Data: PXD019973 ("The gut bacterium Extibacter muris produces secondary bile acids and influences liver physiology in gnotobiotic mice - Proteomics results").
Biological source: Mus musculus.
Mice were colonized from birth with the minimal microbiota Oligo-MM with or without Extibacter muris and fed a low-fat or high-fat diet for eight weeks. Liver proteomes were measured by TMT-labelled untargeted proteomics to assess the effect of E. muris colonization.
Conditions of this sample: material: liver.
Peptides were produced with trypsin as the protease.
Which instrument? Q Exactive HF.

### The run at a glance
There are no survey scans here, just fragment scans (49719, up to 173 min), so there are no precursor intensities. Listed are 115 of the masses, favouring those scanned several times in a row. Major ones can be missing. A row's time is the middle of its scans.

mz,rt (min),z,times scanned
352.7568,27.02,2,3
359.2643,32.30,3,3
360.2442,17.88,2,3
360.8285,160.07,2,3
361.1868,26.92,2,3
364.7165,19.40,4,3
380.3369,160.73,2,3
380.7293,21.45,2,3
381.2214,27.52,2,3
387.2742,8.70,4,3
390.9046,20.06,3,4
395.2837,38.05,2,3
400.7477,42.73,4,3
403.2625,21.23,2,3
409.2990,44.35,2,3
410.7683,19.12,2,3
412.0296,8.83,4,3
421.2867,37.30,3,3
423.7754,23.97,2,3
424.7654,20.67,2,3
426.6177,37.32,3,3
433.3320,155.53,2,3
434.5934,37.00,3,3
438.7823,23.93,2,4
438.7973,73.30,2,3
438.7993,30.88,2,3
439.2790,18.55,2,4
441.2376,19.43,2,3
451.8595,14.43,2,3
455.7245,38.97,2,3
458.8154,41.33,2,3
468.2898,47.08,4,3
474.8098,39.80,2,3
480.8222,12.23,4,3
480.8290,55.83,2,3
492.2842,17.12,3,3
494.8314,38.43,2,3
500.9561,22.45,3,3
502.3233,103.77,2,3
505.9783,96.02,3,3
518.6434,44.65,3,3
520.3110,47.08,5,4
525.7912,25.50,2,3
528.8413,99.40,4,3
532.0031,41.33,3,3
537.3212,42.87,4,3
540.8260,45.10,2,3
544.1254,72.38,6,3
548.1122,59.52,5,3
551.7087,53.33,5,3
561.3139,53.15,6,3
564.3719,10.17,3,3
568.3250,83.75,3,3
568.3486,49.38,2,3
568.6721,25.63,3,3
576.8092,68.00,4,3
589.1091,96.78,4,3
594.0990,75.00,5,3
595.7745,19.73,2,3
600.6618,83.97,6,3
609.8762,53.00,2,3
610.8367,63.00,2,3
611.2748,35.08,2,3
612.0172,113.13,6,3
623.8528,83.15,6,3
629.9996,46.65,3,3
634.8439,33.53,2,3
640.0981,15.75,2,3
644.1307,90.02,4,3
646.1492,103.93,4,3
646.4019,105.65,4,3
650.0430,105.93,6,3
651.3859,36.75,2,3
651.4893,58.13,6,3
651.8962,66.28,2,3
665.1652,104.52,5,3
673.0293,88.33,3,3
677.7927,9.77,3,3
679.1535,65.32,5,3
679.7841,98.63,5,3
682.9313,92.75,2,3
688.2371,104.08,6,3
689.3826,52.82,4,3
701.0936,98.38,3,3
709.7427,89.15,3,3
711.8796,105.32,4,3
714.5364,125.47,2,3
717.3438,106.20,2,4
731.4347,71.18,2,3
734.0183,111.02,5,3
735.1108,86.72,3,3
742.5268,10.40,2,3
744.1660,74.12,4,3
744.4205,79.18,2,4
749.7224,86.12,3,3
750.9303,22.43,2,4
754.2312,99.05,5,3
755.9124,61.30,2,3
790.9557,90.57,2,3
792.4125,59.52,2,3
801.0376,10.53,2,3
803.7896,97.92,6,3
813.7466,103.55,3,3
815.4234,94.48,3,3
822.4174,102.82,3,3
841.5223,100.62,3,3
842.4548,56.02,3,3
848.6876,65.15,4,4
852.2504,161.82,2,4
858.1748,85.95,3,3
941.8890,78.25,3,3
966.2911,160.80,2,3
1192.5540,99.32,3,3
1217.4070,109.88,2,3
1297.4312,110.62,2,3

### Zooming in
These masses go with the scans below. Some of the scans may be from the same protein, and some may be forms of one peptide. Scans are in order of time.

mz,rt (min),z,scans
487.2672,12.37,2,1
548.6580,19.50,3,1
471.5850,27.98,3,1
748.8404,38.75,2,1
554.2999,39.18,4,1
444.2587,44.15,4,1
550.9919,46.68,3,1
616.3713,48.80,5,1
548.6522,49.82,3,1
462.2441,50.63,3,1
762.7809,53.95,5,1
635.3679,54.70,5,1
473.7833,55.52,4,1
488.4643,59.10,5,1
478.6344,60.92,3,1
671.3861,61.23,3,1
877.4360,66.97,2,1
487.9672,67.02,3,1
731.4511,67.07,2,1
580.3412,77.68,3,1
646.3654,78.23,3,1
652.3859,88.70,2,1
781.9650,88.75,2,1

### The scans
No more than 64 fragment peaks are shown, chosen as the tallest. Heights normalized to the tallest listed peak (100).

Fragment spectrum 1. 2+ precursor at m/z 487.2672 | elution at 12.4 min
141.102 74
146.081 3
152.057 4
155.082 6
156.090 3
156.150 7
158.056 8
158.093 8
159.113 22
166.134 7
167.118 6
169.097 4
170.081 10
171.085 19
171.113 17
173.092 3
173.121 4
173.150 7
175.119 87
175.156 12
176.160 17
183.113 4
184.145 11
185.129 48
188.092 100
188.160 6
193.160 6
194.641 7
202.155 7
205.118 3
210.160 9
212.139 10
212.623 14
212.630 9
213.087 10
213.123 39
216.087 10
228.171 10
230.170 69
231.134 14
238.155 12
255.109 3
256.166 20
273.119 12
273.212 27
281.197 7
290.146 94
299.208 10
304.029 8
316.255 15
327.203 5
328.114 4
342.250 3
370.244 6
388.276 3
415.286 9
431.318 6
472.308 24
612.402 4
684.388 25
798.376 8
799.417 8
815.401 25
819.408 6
Best hit: no peptide assigned

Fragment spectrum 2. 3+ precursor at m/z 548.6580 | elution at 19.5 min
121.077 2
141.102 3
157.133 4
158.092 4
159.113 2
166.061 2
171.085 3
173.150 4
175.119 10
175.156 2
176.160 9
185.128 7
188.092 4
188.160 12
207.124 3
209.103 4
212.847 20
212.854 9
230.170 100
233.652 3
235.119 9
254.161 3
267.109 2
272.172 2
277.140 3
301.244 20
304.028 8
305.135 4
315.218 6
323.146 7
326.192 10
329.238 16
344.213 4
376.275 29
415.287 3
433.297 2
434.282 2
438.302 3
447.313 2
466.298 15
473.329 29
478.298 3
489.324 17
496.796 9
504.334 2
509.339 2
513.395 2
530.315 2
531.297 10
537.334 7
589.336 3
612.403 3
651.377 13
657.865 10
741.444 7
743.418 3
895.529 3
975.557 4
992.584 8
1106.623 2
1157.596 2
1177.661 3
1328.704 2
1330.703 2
Best hit: [TMT6plex]-VHANPHERPK[TMT6plex] picked at isotope +1 (very strong)
Protein: Apoptotic chromatin condensation inducer in the nucleus (Acin1, Q9JIX8)
Identified fragments:
207.124: internal PH-28
209.103: internal HA
230.170: tag ion
233.652: b2(2+)
235.119: internal PH
254.161: internal RP
267.109: internal HE
301.244: a1
315.218: y3(2+)
323.146: internal HAN
326.192: b4(2+)
329.238: b1
376.275: y1
438.302: a2
466.298: b2
473.329: y2
496.796: y6(2+)
509.339: a3
537.334: b3
589.336: y8(2+)
612.403: y3-17
651.377: b4
657.865: y9(2+)
741.444: y4-17
895.529: y5
975.557: y6-17
992.584: y6
1106.623: y7
1177.661: y8

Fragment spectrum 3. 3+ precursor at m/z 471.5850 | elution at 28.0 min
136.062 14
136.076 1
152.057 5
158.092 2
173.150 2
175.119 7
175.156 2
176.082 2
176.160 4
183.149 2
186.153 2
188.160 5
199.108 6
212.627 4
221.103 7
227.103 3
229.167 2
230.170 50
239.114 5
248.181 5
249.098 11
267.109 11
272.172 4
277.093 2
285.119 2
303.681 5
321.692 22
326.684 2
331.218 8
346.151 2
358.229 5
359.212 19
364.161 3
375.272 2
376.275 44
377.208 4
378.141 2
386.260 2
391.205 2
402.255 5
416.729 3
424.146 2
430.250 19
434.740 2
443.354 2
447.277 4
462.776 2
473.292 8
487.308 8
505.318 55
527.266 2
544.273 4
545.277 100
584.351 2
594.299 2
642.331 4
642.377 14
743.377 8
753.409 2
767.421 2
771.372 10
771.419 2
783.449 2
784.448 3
Best hit: [TMT6plex]-EADPEHEK[TMT6plex] (very strong)
Protein: Calpastatin (Cast, P51125)
Identified fragments:
199.108: internal PE-28
227.103: internal PE
230.170: tag ion
239.114: internal EH-28
249.098: internal EH-18
267.109: internal EH
321.692: y3(2+)
331.218: a1
346.151: internal PEH-18
359.212: b1
364.161: internal PEH
376.275: y1
377.208: y4-18(2+)
402.255: a2
430.250: b2
434.740: y5(2+)
487.308: y2-18
505.318: y2
527.266: b3-18
545.277: b3
642.331: b4
642.377: y3
743.377: a5
753.409: y4-18
771.372: b5
771.419: y4

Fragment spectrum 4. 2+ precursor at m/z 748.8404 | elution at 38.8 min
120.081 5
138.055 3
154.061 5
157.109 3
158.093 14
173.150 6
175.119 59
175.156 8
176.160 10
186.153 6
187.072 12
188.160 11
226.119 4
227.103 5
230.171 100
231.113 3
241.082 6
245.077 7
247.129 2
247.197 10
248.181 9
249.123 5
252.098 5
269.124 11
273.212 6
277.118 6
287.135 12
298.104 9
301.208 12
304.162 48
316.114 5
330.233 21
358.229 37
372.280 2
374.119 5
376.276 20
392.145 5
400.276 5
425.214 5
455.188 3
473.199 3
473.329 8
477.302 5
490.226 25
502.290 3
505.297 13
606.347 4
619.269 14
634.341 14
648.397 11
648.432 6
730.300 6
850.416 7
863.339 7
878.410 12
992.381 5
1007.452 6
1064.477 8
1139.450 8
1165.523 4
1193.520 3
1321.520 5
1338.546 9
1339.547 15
Best hit: [TMT6plex]-QFEDEEGEER (very strong)
Protein: Apoptotic chromatin condensation inducer in the nucleus (Acin1, Q9JIX8)
Identified fragments:
120.081: imm F
157.109: y1-18
158.093: y1-17
175.119: y1
187.072: internal EG
230.171: tag ion
245.077: internal ED
249.123: internal FE-28
277.118: internal FE
287.135: y2-17
298.104: internal EEG-18
304.162: y2
316.114: internal EEG
330.233: a1
358.229: b1
374.119: internal EDE
392.145: internal FED
473.199: y4-17
477.302: a2
490.226: y4
505.297: b2
606.347: a3
619.269: y5
634.341: b3
730.300: y6-18
850.416: a5
863.339: y7
878.410: b5
992.381: y8
1007.452: b6
1064.477: b7
1139.450: y9
1165.523: a8
1193.520: b8

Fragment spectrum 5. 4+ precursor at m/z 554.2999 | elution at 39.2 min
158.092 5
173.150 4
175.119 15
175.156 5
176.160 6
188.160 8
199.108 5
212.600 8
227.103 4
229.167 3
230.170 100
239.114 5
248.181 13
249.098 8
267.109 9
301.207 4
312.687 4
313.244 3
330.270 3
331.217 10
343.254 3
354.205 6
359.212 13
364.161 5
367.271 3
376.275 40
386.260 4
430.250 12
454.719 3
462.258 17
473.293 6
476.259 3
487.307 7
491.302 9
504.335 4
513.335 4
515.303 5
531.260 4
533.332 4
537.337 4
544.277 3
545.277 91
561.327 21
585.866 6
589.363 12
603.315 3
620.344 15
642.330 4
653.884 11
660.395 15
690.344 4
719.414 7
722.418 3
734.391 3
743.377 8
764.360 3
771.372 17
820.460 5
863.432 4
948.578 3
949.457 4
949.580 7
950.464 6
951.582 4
Compared with scan 3, this peptide measures about 801.44 Da heavier. Shared peaks include that scan's b1, b2, b3, b4, b5 and y1. Moved by the same mass, divided by the ion's charge: that scan's y3(2+) to 722.418 (y8(2+) here).
Best hit: [TMT6plex]-EADPEHEK[TMT6plex]TVEDK[TMT6plex] (very strong)
Protein: Calpastatin (Cast, P51125)
Identified fragments:
199.108: internal PE-28
227.103: internal PE
230.170: tag ion
239.114: internal EH-28
249.098: internal EH-18
267.109: internal EH
331.217: a1
359.212: b1
364.161: internal PEH
376.275: y1
430.250: b2
454.719: b6(2+)
473.293: y2-18
487.307: internal EK[TMT6plex]
491.302: y2
545.277: b3
589.363: y6(2+)
603.315: y3-17
620.344: y3
642.330: b4
653.884: y7(2+)
719.414: y4
722.418: y8(2+)
743.377: a5
771.372: b5
820.460: y5

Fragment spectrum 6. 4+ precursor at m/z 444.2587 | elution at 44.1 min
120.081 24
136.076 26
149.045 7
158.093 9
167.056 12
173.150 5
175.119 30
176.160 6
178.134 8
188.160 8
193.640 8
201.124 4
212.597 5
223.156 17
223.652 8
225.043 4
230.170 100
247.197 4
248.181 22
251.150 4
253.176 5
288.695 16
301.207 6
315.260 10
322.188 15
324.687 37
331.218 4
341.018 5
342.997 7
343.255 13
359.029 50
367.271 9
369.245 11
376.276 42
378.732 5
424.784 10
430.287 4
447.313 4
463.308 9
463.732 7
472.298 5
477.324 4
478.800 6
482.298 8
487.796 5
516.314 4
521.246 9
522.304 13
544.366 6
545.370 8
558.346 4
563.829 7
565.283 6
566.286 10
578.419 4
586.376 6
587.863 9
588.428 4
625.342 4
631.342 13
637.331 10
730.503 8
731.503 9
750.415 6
Best hit: [TMT6plex]-RFDYDDK[TMT6plex]K[TMT6plex] (very strong)
Protein: Cytochrome P450 2E1 (Cyp2e1, Q05421)
Identified fragments:
120.081: imm F
136.076: imm Y
193.640: b1(2+)
230.170: tag ion
324.687: b3(2+)
367.271: y2(2+)
376.276: y1
424.784: y3(2+)
463.732: b5(2+)
482.298: y4(2+)
516.314: b2-17
521.246: b6(2+)
563.829: y5(2+)
631.342: b3-17

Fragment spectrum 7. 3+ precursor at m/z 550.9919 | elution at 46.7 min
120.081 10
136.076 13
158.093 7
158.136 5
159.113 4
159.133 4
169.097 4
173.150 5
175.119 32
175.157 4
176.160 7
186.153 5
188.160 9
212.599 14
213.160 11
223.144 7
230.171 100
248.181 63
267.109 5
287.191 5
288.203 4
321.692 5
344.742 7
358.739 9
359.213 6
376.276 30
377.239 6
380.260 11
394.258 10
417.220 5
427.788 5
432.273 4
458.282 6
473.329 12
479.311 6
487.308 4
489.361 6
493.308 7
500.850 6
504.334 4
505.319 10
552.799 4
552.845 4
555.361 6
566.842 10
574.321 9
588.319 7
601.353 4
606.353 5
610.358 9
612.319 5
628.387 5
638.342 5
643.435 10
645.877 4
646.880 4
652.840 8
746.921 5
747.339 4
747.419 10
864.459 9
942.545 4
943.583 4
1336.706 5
Best hit: [TMT6plex]-EK[TMT6plex]APTFSASVR (very strong)
Protein: Apoptotic chromatin condensation inducer in the nucleus (Acin1, Q9JIX8)
Identified fragments:
120.081: imm F
158.093: y1-17
175.119: y1
230.171: tag ion
358.739: b2(2+)
359.213: b1
394.258: b3(2+)
493.308: b5(2+)
566.842: b6(2+)
601.353: b7-18(2+)
610.358: b7(2+)
645.877: b8(2+)
646.880: y10(2+)
864.459: y8

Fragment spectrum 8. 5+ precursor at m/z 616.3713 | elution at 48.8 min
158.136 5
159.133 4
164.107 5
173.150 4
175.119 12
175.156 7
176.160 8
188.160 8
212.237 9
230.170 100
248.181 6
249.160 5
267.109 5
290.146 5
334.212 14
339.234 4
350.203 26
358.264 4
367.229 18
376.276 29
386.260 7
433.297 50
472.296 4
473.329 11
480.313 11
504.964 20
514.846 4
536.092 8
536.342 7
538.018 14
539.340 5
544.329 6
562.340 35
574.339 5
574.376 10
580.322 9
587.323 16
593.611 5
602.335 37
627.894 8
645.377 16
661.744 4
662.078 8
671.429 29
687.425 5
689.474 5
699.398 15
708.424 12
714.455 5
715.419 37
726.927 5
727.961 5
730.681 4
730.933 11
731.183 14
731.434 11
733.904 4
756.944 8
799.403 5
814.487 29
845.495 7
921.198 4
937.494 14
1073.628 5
Best hit: [TMT6plex]-HLLDNDGK[TMT6plex]DK[TMT6plex]PEK[TMT6plex]PPTK[TMT6plex] (very strong)
Protein: Calpastatin (Cast, P51125)
Identified fragments:
230.170: tag ion
339.234: a1
358.264: y1-18
367.229: b1
376.276: y1
480.313: b2
514.846: y5(2+)
538.018: y8(3+)
574.376: y3
627.894: y7(2+)
671.429: y4
708.424: b4
714.455: y11(3+)
733.904: b9(2+)
937.494: b6

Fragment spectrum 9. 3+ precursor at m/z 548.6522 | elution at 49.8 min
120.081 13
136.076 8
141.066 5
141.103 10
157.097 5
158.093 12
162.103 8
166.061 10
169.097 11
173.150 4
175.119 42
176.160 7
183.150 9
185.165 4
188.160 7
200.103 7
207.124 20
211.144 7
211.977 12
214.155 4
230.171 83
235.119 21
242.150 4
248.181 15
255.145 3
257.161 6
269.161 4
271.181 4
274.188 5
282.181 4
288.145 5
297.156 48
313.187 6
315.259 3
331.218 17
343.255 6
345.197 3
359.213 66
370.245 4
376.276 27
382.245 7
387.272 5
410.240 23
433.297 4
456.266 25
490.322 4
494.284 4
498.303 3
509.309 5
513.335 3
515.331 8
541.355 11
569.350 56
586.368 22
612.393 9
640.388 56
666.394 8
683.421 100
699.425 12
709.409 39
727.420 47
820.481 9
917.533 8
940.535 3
Best hit: [TMT6plex]-EPLASPHPAQLVR (very strong)
Protein: a variant or close relative of Apoptotic chromatin condensation inducer in the nucleus (Acin1, Q9JIX8)
Identified fragments:
141.103: internal PA-28
158.093: y1-17
169.097: internal PA
175.119: y1
183.150: internal PL-28
200.103: internal AQ
207.124: internal PH-28
211.144: internal PL
214.155: internal QL-28
230.171: tag ion
235.119: internal PH
242.150: internal QL
257.161: y2-17
274.188: y2
282.181: internal PLA
297.156: internal PAQ
313.187: internal AQL
331.218: a1
359.213: b1
370.245: y3-17
387.272: y3
410.240: internal PAQL
456.266: b2
498.303: y4-17
509.309: internal PAQLV
515.331: y4
541.355: a3
569.350: b3
586.368: y5
612.393: a4
640.388: b4
666.394: y6-17
683.421: y6
699.425: a5
709.409: b5-18
727.420: b5
820.481: y7
917.533: y8

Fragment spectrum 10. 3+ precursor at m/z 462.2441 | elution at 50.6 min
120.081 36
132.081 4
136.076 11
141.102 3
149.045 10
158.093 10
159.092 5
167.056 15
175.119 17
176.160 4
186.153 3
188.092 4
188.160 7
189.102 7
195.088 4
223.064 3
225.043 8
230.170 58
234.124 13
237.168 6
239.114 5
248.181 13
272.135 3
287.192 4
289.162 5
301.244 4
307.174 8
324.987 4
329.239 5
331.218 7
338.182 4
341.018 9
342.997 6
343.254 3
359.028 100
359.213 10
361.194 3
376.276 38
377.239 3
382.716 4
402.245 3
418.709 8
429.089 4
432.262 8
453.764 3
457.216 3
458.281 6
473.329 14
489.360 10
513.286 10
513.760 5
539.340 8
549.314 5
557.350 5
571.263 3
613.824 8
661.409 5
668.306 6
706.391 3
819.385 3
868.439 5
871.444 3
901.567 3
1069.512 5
Best hit: [TMT6plex]-GYRDDFLGGR (very strong)
Protein: Eukaryotic translation initiation factor 4H (Eif4h, Q9WUK2)
Identified fragments:
120.081: imm F
136.076: imm Y
158.093: y1-17
175.119: y1
230.170: tag ion
272.135: y3-17
287.192: b1
289.162: y3
361.194: b4(2+)
402.245: y4
418.709: b5(2+)
549.314: y5
819.385: b5-17

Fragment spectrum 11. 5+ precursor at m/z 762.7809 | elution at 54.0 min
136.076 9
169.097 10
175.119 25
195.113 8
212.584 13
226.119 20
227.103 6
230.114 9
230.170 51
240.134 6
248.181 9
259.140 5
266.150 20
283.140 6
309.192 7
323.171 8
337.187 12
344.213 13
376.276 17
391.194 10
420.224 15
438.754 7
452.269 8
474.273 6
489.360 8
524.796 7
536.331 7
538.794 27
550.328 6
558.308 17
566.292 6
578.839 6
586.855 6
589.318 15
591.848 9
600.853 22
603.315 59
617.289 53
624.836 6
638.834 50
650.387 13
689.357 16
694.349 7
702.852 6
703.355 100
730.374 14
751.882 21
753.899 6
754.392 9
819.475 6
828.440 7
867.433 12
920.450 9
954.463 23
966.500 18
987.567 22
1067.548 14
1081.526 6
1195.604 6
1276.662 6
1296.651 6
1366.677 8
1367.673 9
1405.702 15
Best hit: [TMT6plex]-K[TMT6plex]C[Carbamidomethyl]EAEEAEPPAATQPQTSETQISHLPESER picked at isotope +1 (strong)
Protein: a variant or close relative of Apoptotic chromatin condensation inducer in the nucleus (Acin1, Q9JIX8)
Identified fragments:
169.097: internal PA
175.119: y1
195.113: internal PP
226.119: internal QP
227.103: internal EP
230.114: internal TQ
230.170: tag ion
240.134: internal PAA
266.150: internal PPA
337.187: internal PPAA
391.194: y3
438.754: b3(2+)
474.273: b4(2+)
538.794: b5(2+)
566.292: internal PPAATQ
603.315: b6(2+)
617.289: y5
638.834: b7(2+)
694.349: b8-18(2+)
703.355: b8(2+)
730.374: y6
751.882: b9(2+)
867.433: y7
954.463: y8
1067.548: y9
1195.604: y10
1276.662: b7
1296.651: y11
1405.702: b8

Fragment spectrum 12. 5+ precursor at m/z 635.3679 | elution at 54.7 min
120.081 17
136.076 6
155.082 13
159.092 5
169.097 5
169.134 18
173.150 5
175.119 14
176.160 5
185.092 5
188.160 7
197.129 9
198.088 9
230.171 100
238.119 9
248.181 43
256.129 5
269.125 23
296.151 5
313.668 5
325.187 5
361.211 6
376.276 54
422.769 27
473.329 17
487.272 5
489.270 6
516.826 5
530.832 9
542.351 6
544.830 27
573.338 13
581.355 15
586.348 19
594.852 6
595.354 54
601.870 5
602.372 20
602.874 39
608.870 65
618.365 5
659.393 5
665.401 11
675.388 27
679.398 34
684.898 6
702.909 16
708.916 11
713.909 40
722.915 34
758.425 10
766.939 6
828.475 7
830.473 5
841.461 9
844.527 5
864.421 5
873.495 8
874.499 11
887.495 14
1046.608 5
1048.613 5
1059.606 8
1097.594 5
Best hit: [TMT6plex]-EQK[TMT6plex]PFTPASPVQSTPSK[TMT6plex]PSDK[TMT6plex] (very strong)
Protein: Calpastatin (Cast, P51125)
Identified fragments:
120.081: imm F
169.097: internal PA
169.134: internal PV-28
185.092: internal SP
197.129: internal PV
230.171: tag ion
238.119: internal PAS-18
256.129: internal PAS
325.187: internal PVQ
376.276: y1
422.769: b3(2+)
487.272: b2
516.826: y5(2+)
542.351: internal PSK[TMT6plex]
544.830: b5(2+)
586.348: b6-18(2+)
595.354: b6(2+)
608.870: y7(2+)
659.393: y8(2+)
675.388: y4
679.398: b8(2+)
702.909: y9(2+)
713.909: b9-18(2+)
722.915: b9(2+)
758.425: y10-17(2+)
766.939: y10(2+)
841.461: internal PSK[TMT6plex]PSD
844.527: b3

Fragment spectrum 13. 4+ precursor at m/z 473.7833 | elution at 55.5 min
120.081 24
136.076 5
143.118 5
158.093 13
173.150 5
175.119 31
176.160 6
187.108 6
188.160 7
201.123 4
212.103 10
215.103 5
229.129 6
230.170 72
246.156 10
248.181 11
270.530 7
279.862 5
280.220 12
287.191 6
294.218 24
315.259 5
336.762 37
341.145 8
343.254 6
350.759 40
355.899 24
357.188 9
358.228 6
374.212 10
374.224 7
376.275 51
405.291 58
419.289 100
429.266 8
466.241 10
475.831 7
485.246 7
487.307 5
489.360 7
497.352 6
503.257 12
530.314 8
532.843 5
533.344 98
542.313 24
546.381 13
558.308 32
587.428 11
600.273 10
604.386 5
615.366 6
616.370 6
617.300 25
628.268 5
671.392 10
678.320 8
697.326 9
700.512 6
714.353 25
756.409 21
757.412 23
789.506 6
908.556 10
Best hit: [TMT6plex]-K[TMT6plex]IHIDLPNEQAR (very strong)
Protein: 26S proteasome regulatory subunit 10B (Psmc6, P62334)
Identified fragments:
158.093: y1-17
175.119: y1
212.103: internal PN
229.129: y2-17
230.170: tag ion
246.156: y2
279.862: b3(3+)
294.218: b1(2+)
341.145: internal PNE
350.759: b2(2+)
355.899: b5(3+)
357.188: y3-17
374.212: y3
419.289: b3(2+)
475.831: b4(2+)
485.246: y4-18
503.257: y4
533.344: b5(2+)
587.428: b1
600.273: y5-17
617.300: y5
697.326: y6-17
700.512: b2
714.353: y6

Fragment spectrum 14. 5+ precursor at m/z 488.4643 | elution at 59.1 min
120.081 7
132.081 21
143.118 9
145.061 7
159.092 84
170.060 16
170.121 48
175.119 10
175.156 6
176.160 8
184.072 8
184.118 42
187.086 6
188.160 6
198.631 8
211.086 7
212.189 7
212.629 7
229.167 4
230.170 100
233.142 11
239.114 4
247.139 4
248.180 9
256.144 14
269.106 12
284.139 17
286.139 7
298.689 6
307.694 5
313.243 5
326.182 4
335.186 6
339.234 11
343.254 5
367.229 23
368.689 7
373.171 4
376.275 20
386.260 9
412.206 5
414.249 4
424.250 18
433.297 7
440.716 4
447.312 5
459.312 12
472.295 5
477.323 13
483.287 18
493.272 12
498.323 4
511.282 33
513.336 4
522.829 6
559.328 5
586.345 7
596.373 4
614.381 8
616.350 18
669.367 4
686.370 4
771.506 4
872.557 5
Best hit: [TMT6plex]-HGSWGSGLNM[Oxidation]HTK[TMT6plex]PWIR (strong)
Protein: S-methylmethionine--homocysteine S-methyltransferase BHMT2 (Bhmt2, Q91WS4)
Identified fragments:
159.092: imm W
175.119: y1
184.118: b1(2+)
212.629: b2(2+)
230.170: tag ion
247.139: b3-18(2+)
256.144: b3(2+)
339.234: a1
367.229: b1
368.689: b5-18(2+)
412.206: b6-18(2+)
424.250: b2
440.716: b7-18(2+)
483.287: a3
493.272: b3-18
511.282: b3
596.373: internal HTK[TMT6plex]

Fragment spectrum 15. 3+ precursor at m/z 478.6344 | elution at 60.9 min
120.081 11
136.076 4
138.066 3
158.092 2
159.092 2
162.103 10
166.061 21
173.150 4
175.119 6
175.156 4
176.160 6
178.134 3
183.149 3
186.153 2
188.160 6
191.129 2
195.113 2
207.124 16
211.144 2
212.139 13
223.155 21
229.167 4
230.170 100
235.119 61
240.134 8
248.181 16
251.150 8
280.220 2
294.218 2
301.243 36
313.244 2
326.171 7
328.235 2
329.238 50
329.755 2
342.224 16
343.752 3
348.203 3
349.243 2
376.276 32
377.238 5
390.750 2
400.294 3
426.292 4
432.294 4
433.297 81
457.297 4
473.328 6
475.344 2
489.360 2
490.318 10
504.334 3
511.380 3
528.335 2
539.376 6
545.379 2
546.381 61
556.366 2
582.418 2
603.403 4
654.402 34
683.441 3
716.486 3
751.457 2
Best hit: [TMT6plex]-VPLDPHIGK[TMT6plex] (very strong)
Protein: Cytosolic Fe-S cluster assembly factor NUBP1 (Nubp1, Q9R060)
Identified fragments:
183.149: internal PL-28
207.124: internal PH-28
211.144: internal PL
223.155: internal HI-28
230.170: tag ion
235.119: internal PH
251.150: internal HI
301.243: a1
326.171: internal PLD
329.238: b1
342.224: y4(2+)
348.203: internal PHI
376.276: y1
390.750: y5(2+)
426.292: b2
433.297: y2
511.380: a3
539.376: b3
546.381: y3
654.402: b4
683.441: y4
751.457: b5

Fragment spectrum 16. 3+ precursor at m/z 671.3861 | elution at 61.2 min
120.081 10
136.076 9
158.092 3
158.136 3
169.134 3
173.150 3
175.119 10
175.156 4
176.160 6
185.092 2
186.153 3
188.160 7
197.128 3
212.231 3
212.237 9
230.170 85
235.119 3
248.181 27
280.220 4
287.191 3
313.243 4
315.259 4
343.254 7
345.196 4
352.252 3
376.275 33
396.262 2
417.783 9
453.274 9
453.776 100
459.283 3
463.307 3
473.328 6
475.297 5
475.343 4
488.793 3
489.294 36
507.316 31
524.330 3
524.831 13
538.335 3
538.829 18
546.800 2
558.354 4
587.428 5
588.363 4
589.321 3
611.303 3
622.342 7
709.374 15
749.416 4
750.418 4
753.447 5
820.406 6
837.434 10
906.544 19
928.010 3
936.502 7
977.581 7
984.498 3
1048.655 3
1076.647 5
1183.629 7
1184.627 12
Best hit: [TMT6plex]-K[TMT6plex]FGDAVVQSDMK[TMT6plex] (very strong)
Protein: Heat shock 70 kDa protein 1A (Hspa1a, Q61696) (or a close relative)
Identified fragments:
120.081: imm F
230.170: tag ion
376.275: y1
396.262: b3(2+)
453.776: b4(2+)
489.294: b5(2+)
507.316: y2
538.829: b6(2+)
587.428: b1
588.363: b7(2+)
622.342: y3
709.374: y4
820.406: y5-17
837.434: y5
906.544: b4
936.502: y6
977.581: b5
1048.655: a6
1076.647: b6

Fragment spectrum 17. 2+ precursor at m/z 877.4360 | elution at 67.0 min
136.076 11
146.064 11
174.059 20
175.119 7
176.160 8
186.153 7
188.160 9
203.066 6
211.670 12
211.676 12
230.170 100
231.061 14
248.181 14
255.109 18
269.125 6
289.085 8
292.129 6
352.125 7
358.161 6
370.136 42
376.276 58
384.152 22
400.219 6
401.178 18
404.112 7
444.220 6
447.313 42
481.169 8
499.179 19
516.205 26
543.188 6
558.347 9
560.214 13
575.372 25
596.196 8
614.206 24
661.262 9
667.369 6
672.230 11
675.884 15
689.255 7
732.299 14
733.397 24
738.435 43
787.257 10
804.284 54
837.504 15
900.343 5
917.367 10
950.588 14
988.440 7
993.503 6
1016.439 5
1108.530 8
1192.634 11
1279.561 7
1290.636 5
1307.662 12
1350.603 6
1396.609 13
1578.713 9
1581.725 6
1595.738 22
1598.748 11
Best hit: [Acetyl]-MDDREDLVYQAK[TMT6plex] (very strong)
Protein: 14-3-3 protein epsilon (Ywhae, P62259)
Identified fragments:
136.076: imm Y
146.064: a1
174.059: b1
203.066: internal DD-28
230.170: tag ion
231.061: internal DD
289.085: b2
292.129: internal YQ
358.161: internal EDL
376.276: y1
401.178: internal DRE
404.112: b3
447.313: y2
516.205: internal DDRE
543.188: b4-17
558.347: y3-17
560.214: b4
575.372: y3
661.262: a5
667.369: y9-17(2+)
672.230: b5-17
675.884: y9(2+)
689.255: b5
733.397: y10(2+)
738.435: y4
787.257: b6-17
804.284: b6
837.504: y5
900.343: b7-17
917.367: b7
950.588: y6
988.440: a8
1016.439: b8

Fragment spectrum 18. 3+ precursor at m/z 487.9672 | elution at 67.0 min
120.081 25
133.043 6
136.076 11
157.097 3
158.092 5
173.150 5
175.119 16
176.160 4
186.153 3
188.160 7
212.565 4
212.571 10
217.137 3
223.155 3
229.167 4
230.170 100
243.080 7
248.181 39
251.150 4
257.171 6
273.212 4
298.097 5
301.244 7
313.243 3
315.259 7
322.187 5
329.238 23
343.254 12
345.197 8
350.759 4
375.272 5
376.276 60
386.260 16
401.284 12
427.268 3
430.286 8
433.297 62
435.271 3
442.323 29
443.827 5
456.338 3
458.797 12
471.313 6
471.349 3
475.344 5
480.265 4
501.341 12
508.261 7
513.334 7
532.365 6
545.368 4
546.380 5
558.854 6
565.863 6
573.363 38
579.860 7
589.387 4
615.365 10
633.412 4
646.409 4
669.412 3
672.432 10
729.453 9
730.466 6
Best hit: [TMT6plex]-VIMVGSGGVGK[TMT6plex] (very strong)
Protein: Ras-related protein Ral-A (Rala, P63321) (or a close relative)
Identified fragments:
230.170: tag ion
301.244: a1
329.238: b1
376.276: y1
433.297: y2
442.323: b2
532.365: y3
545.368: a3
573.363: b3
589.387: y4
646.409: y5
672.432: b4
729.453: b5

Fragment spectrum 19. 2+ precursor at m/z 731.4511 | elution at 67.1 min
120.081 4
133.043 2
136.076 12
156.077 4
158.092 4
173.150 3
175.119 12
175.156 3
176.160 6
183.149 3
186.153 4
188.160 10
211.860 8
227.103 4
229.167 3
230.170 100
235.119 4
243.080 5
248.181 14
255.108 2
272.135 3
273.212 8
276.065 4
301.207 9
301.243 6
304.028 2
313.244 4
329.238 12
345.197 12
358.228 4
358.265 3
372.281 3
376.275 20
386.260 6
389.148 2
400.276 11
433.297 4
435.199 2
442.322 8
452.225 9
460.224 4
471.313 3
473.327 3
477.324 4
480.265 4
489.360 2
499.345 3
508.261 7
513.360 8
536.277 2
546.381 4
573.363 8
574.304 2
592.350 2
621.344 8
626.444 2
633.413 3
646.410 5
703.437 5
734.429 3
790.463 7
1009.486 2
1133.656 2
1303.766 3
Same neutral mass as scan 18, in a different charge state and at about the same time. The peaks in common include that scan's b1, b2, b3, y1, y2 and y5.
Best hit: [TMT6plex]-VIMVGSGGVGK[TMT6plex] (strong)
Protein: Ras-related protein Ral-A (Rala, P63321) (or a close relative)
Identified fragments:
230.170: tag ion
301.243: a1
329.238: b1
358.265: y1-18
376.275: y1
433.297: y2
442.322: b2
573.363: b3
646.410: y5
790.463: y7
1133.656: y10

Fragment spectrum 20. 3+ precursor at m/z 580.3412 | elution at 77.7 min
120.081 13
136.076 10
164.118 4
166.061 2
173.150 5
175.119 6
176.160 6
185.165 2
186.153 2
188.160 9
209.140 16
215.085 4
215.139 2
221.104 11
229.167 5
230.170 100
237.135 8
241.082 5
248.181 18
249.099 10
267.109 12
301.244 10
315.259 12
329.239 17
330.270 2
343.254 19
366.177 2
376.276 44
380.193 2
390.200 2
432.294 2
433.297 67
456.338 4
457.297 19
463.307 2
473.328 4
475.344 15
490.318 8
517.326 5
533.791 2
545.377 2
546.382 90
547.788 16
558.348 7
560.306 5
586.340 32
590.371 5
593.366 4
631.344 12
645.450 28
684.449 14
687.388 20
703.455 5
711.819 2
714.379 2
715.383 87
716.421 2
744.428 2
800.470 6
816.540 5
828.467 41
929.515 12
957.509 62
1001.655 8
Best hit: [TMT6plex]-VQEEIEHVIGK[TMT6plex] (very strong)
Protein: Cytochrome P450 2C54 (Cyp2c54, Q6XVG2) (or a close relative)
Identified fragments:
209.140: internal HV-28
230.170: tag ion
237.135: internal HV
249.099: internal EH-18
267.109: internal EH
301.244: a1
329.239: b1
366.177: internal EHV
376.276: y1
380.193: internal IEH
433.297: y2
457.297: b2
546.382: y3
547.788: b7(2+)
558.348: a3
586.340: b3
645.450: y4
687.388: a4
715.383: b4
800.470: a5
828.467: b5
929.515: a6
957.509: b6

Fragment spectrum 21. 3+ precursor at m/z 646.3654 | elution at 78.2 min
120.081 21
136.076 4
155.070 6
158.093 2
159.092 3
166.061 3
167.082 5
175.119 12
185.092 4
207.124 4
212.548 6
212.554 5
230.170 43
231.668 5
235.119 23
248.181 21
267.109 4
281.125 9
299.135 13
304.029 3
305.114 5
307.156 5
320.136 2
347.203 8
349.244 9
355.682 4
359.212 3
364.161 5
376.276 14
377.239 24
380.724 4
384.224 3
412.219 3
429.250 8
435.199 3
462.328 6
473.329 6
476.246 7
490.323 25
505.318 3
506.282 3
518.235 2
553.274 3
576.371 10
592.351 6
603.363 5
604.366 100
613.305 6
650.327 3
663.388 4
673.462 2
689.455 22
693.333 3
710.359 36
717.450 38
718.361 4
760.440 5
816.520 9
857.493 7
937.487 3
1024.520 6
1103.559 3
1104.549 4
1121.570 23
Best hit: [TMT6plex]-FINLVPSNLPHEATR (very strong)
Protein: Cytochrome P450 2E1 (Cyp2e1, Q05421)
Identified fragments:
120.081: imm F
158.093: y1-17
167.082: internal PS-18
175.119: y1
185.092: internal PS
207.124: internal PH-28
230.170: tag ion
235.119: internal PH
267.109: internal HE
281.125: internal PSN-18
299.135: internal PSN
307.156: y5(2+)
347.203: y3
349.244: a1
355.682: y6(2+)
364.161: internal PHE
377.239: b1
412.219: internal PSNL
435.199: internal PHEA
462.328: a2
476.246: y4
490.323: b2
576.371: a3
604.366: b3
613.305: y5
689.455: a4
693.333: y6-17
710.359: y6
717.450: b4
816.520: b5
937.487: y8
1024.520: y9
1103.559: y10-18
1104.549: y10-17
1121.570: y10

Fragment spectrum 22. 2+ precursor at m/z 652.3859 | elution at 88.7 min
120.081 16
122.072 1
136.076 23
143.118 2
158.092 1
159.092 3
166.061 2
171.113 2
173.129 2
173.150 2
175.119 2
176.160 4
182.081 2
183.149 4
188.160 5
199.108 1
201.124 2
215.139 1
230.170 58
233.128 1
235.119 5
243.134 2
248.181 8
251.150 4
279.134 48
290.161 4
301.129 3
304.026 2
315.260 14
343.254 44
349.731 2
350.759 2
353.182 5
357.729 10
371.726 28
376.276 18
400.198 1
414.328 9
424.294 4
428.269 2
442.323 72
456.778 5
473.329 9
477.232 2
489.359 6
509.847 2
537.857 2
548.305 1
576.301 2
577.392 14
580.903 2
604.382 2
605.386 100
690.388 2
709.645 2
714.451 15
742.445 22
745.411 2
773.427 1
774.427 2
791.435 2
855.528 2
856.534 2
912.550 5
Best hit: [TMT6plex]-LVYHLGLPY (very strong)
Protein: Selenoprotein P (Selenop, P70274)
Identified fragments:
136.076: imm Y
143.118: internal LG-28
171.113: internal LG
182.081: y1
230.170: tag ion
251.150: internal HL
279.134: y2
301.129: internal YH
315.260: a1
343.254: b1
371.726: b4(2+)
400.198: internal VYH
414.328: a2
428.269: b5(2+)
442.323: b2
456.778: b6(2+)
577.392: a3
605.386: b3
714.451: a4
742.445: b4
855.528: b5
912.550: b6

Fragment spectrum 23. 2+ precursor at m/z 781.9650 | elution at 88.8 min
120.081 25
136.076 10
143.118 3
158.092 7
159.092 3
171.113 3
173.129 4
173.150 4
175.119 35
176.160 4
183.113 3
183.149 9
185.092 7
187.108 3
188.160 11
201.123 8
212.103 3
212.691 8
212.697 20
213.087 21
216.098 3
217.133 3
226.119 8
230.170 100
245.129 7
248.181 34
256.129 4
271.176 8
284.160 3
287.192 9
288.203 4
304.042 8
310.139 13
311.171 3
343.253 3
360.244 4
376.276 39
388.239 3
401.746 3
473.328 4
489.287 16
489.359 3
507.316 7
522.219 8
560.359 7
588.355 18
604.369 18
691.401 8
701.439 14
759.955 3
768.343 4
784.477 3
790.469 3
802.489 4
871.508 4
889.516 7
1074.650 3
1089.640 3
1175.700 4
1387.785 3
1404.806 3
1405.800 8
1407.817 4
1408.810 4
Best hit: [TMT6plex]-GTTVITSLSSVLR (strong)
Protein: Cytochrome P450 2C54 (Cyp2c54, Q6XVG2)
Identified fragments:
158.092: y1-17
175.119: y1
230.170: tag ion
271.176: y2-17
287.192: b1
288.203: y2
360.244: a2
388.239: b2
489.287: b3
560.359: a4
588.355: b4
701.439: b5
784.477: b6-18
802.489: b6
871.508: b7-18
889.516: b7
1074.650: y10
1089.640: b9
1175.700: y11

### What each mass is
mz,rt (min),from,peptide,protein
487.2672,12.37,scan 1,unassigned,-
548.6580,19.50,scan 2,[TMT6plex]-VHANPHERPK[TMT6plex] picked at isotope +1,Acin1
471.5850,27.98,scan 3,[TMT6plex]-EADPEHEK[TMT6plex],Cast
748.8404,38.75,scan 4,[TMT6plex]-QFEDEEGEER,Acin1
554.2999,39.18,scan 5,[TMT6plex]-EADPEHEK[TMT6plex]TVEDK[TMT6plex],Cast
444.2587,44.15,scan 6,[TMT6plex]-RFDYDDK[TMT6plex]K[TMT6plex],Cyp2e1
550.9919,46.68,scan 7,[TMT6plex]-EK[TMT6plex]APTFSASVR,Acin1
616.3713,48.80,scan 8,[TMT6plex]-HLLDNDGK[TMT6plex]DK[TMT6plex]PEK[TMT6plex]PPTK[TMT6plex],Cast
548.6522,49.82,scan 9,[TMT6plex]-EPLASPHPAQLVR,a variant or close relative of Acin1
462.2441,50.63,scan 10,[TMT6plex]-GYRDDFLGGR,Eif4h
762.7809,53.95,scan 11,[TMT6plex]-K[TMT6plex]C[Carbamidomethyl]EAEEAEPPAATQPQTSETQISHLPESER picked at isotope +1,a variant or close relative of Acin1
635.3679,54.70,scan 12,[TMT6plex]-EQK[TMT6plex]PFTPASPVQSTPSK[TMT6plex]PSDK[TMT6plex],Cast
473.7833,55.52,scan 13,[TMT6plex]-K[TMT6plex]IHIDLPNEQAR,Psmc6
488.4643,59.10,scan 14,[TMT6plex]-HGSWGSGLNM[Oxidation]HTK[TMT6plex]PWIR,Bhmt2
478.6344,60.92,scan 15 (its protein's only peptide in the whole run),[TMT6plex]-VPLDPHIGK[TMT6plex],Nubp1 (rests on one peptide)
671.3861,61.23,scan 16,[TMT6plex]-K[TMT6plex]FGDAVVQSDMK[TMT6plex],Hspa1a (or a close relative)
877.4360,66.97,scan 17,[Acetyl]-MDDREDLVYQAK[TMT6plex],Ywhae
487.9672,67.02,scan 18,[TMT6plex]-VIMVGSGGVGK[TMT6plex],Rala (or a close relative)
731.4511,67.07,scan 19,[TMT6plex]-VIMVGSGGVGK[TMT6plex],Rala (or a close relative)
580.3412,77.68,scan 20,[TMT6plex]-VQEEIEHVIGK[TMT6plex],Cyp2c54 (or a close relative)
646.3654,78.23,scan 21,[TMT6plex]-FINLVPSNLPHEATR,Cyp2e1
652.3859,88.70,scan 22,[TMT6plex]-LVYHLGLPY,Selenop
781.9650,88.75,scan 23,[TMT6plex]-GTTVITSLSSVLR,Cyp2c54

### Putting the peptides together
- Scans 2, 4, 7, 9 and 11: 5 peptides of Apoptotic chromatin condensation inducer in the nucleus (Acin1, Q9JIX8) or of its close relatives.
- Scans 3, 5, 8 and 12: 4 peptides of Calpastatin (Cast, P51125). These scans cover residues 211-231, 523-535 and 698-714 of its 788 residues.
- Scans 6 and 21: 2 peptides of Cytochrome P450 2E1 (Cyp2e1, Q05421). These scans cover residues 188-195 and 360-374 of its 493 residues.
- Scans 20 and 23: 2 peptides of Cytochrome P450 2C54 (Cyp2c54, Q6XVG2). These scans cover residues 323-333 and 384-396 of its 490 residues. 1 of the peptides could also come from a close relative.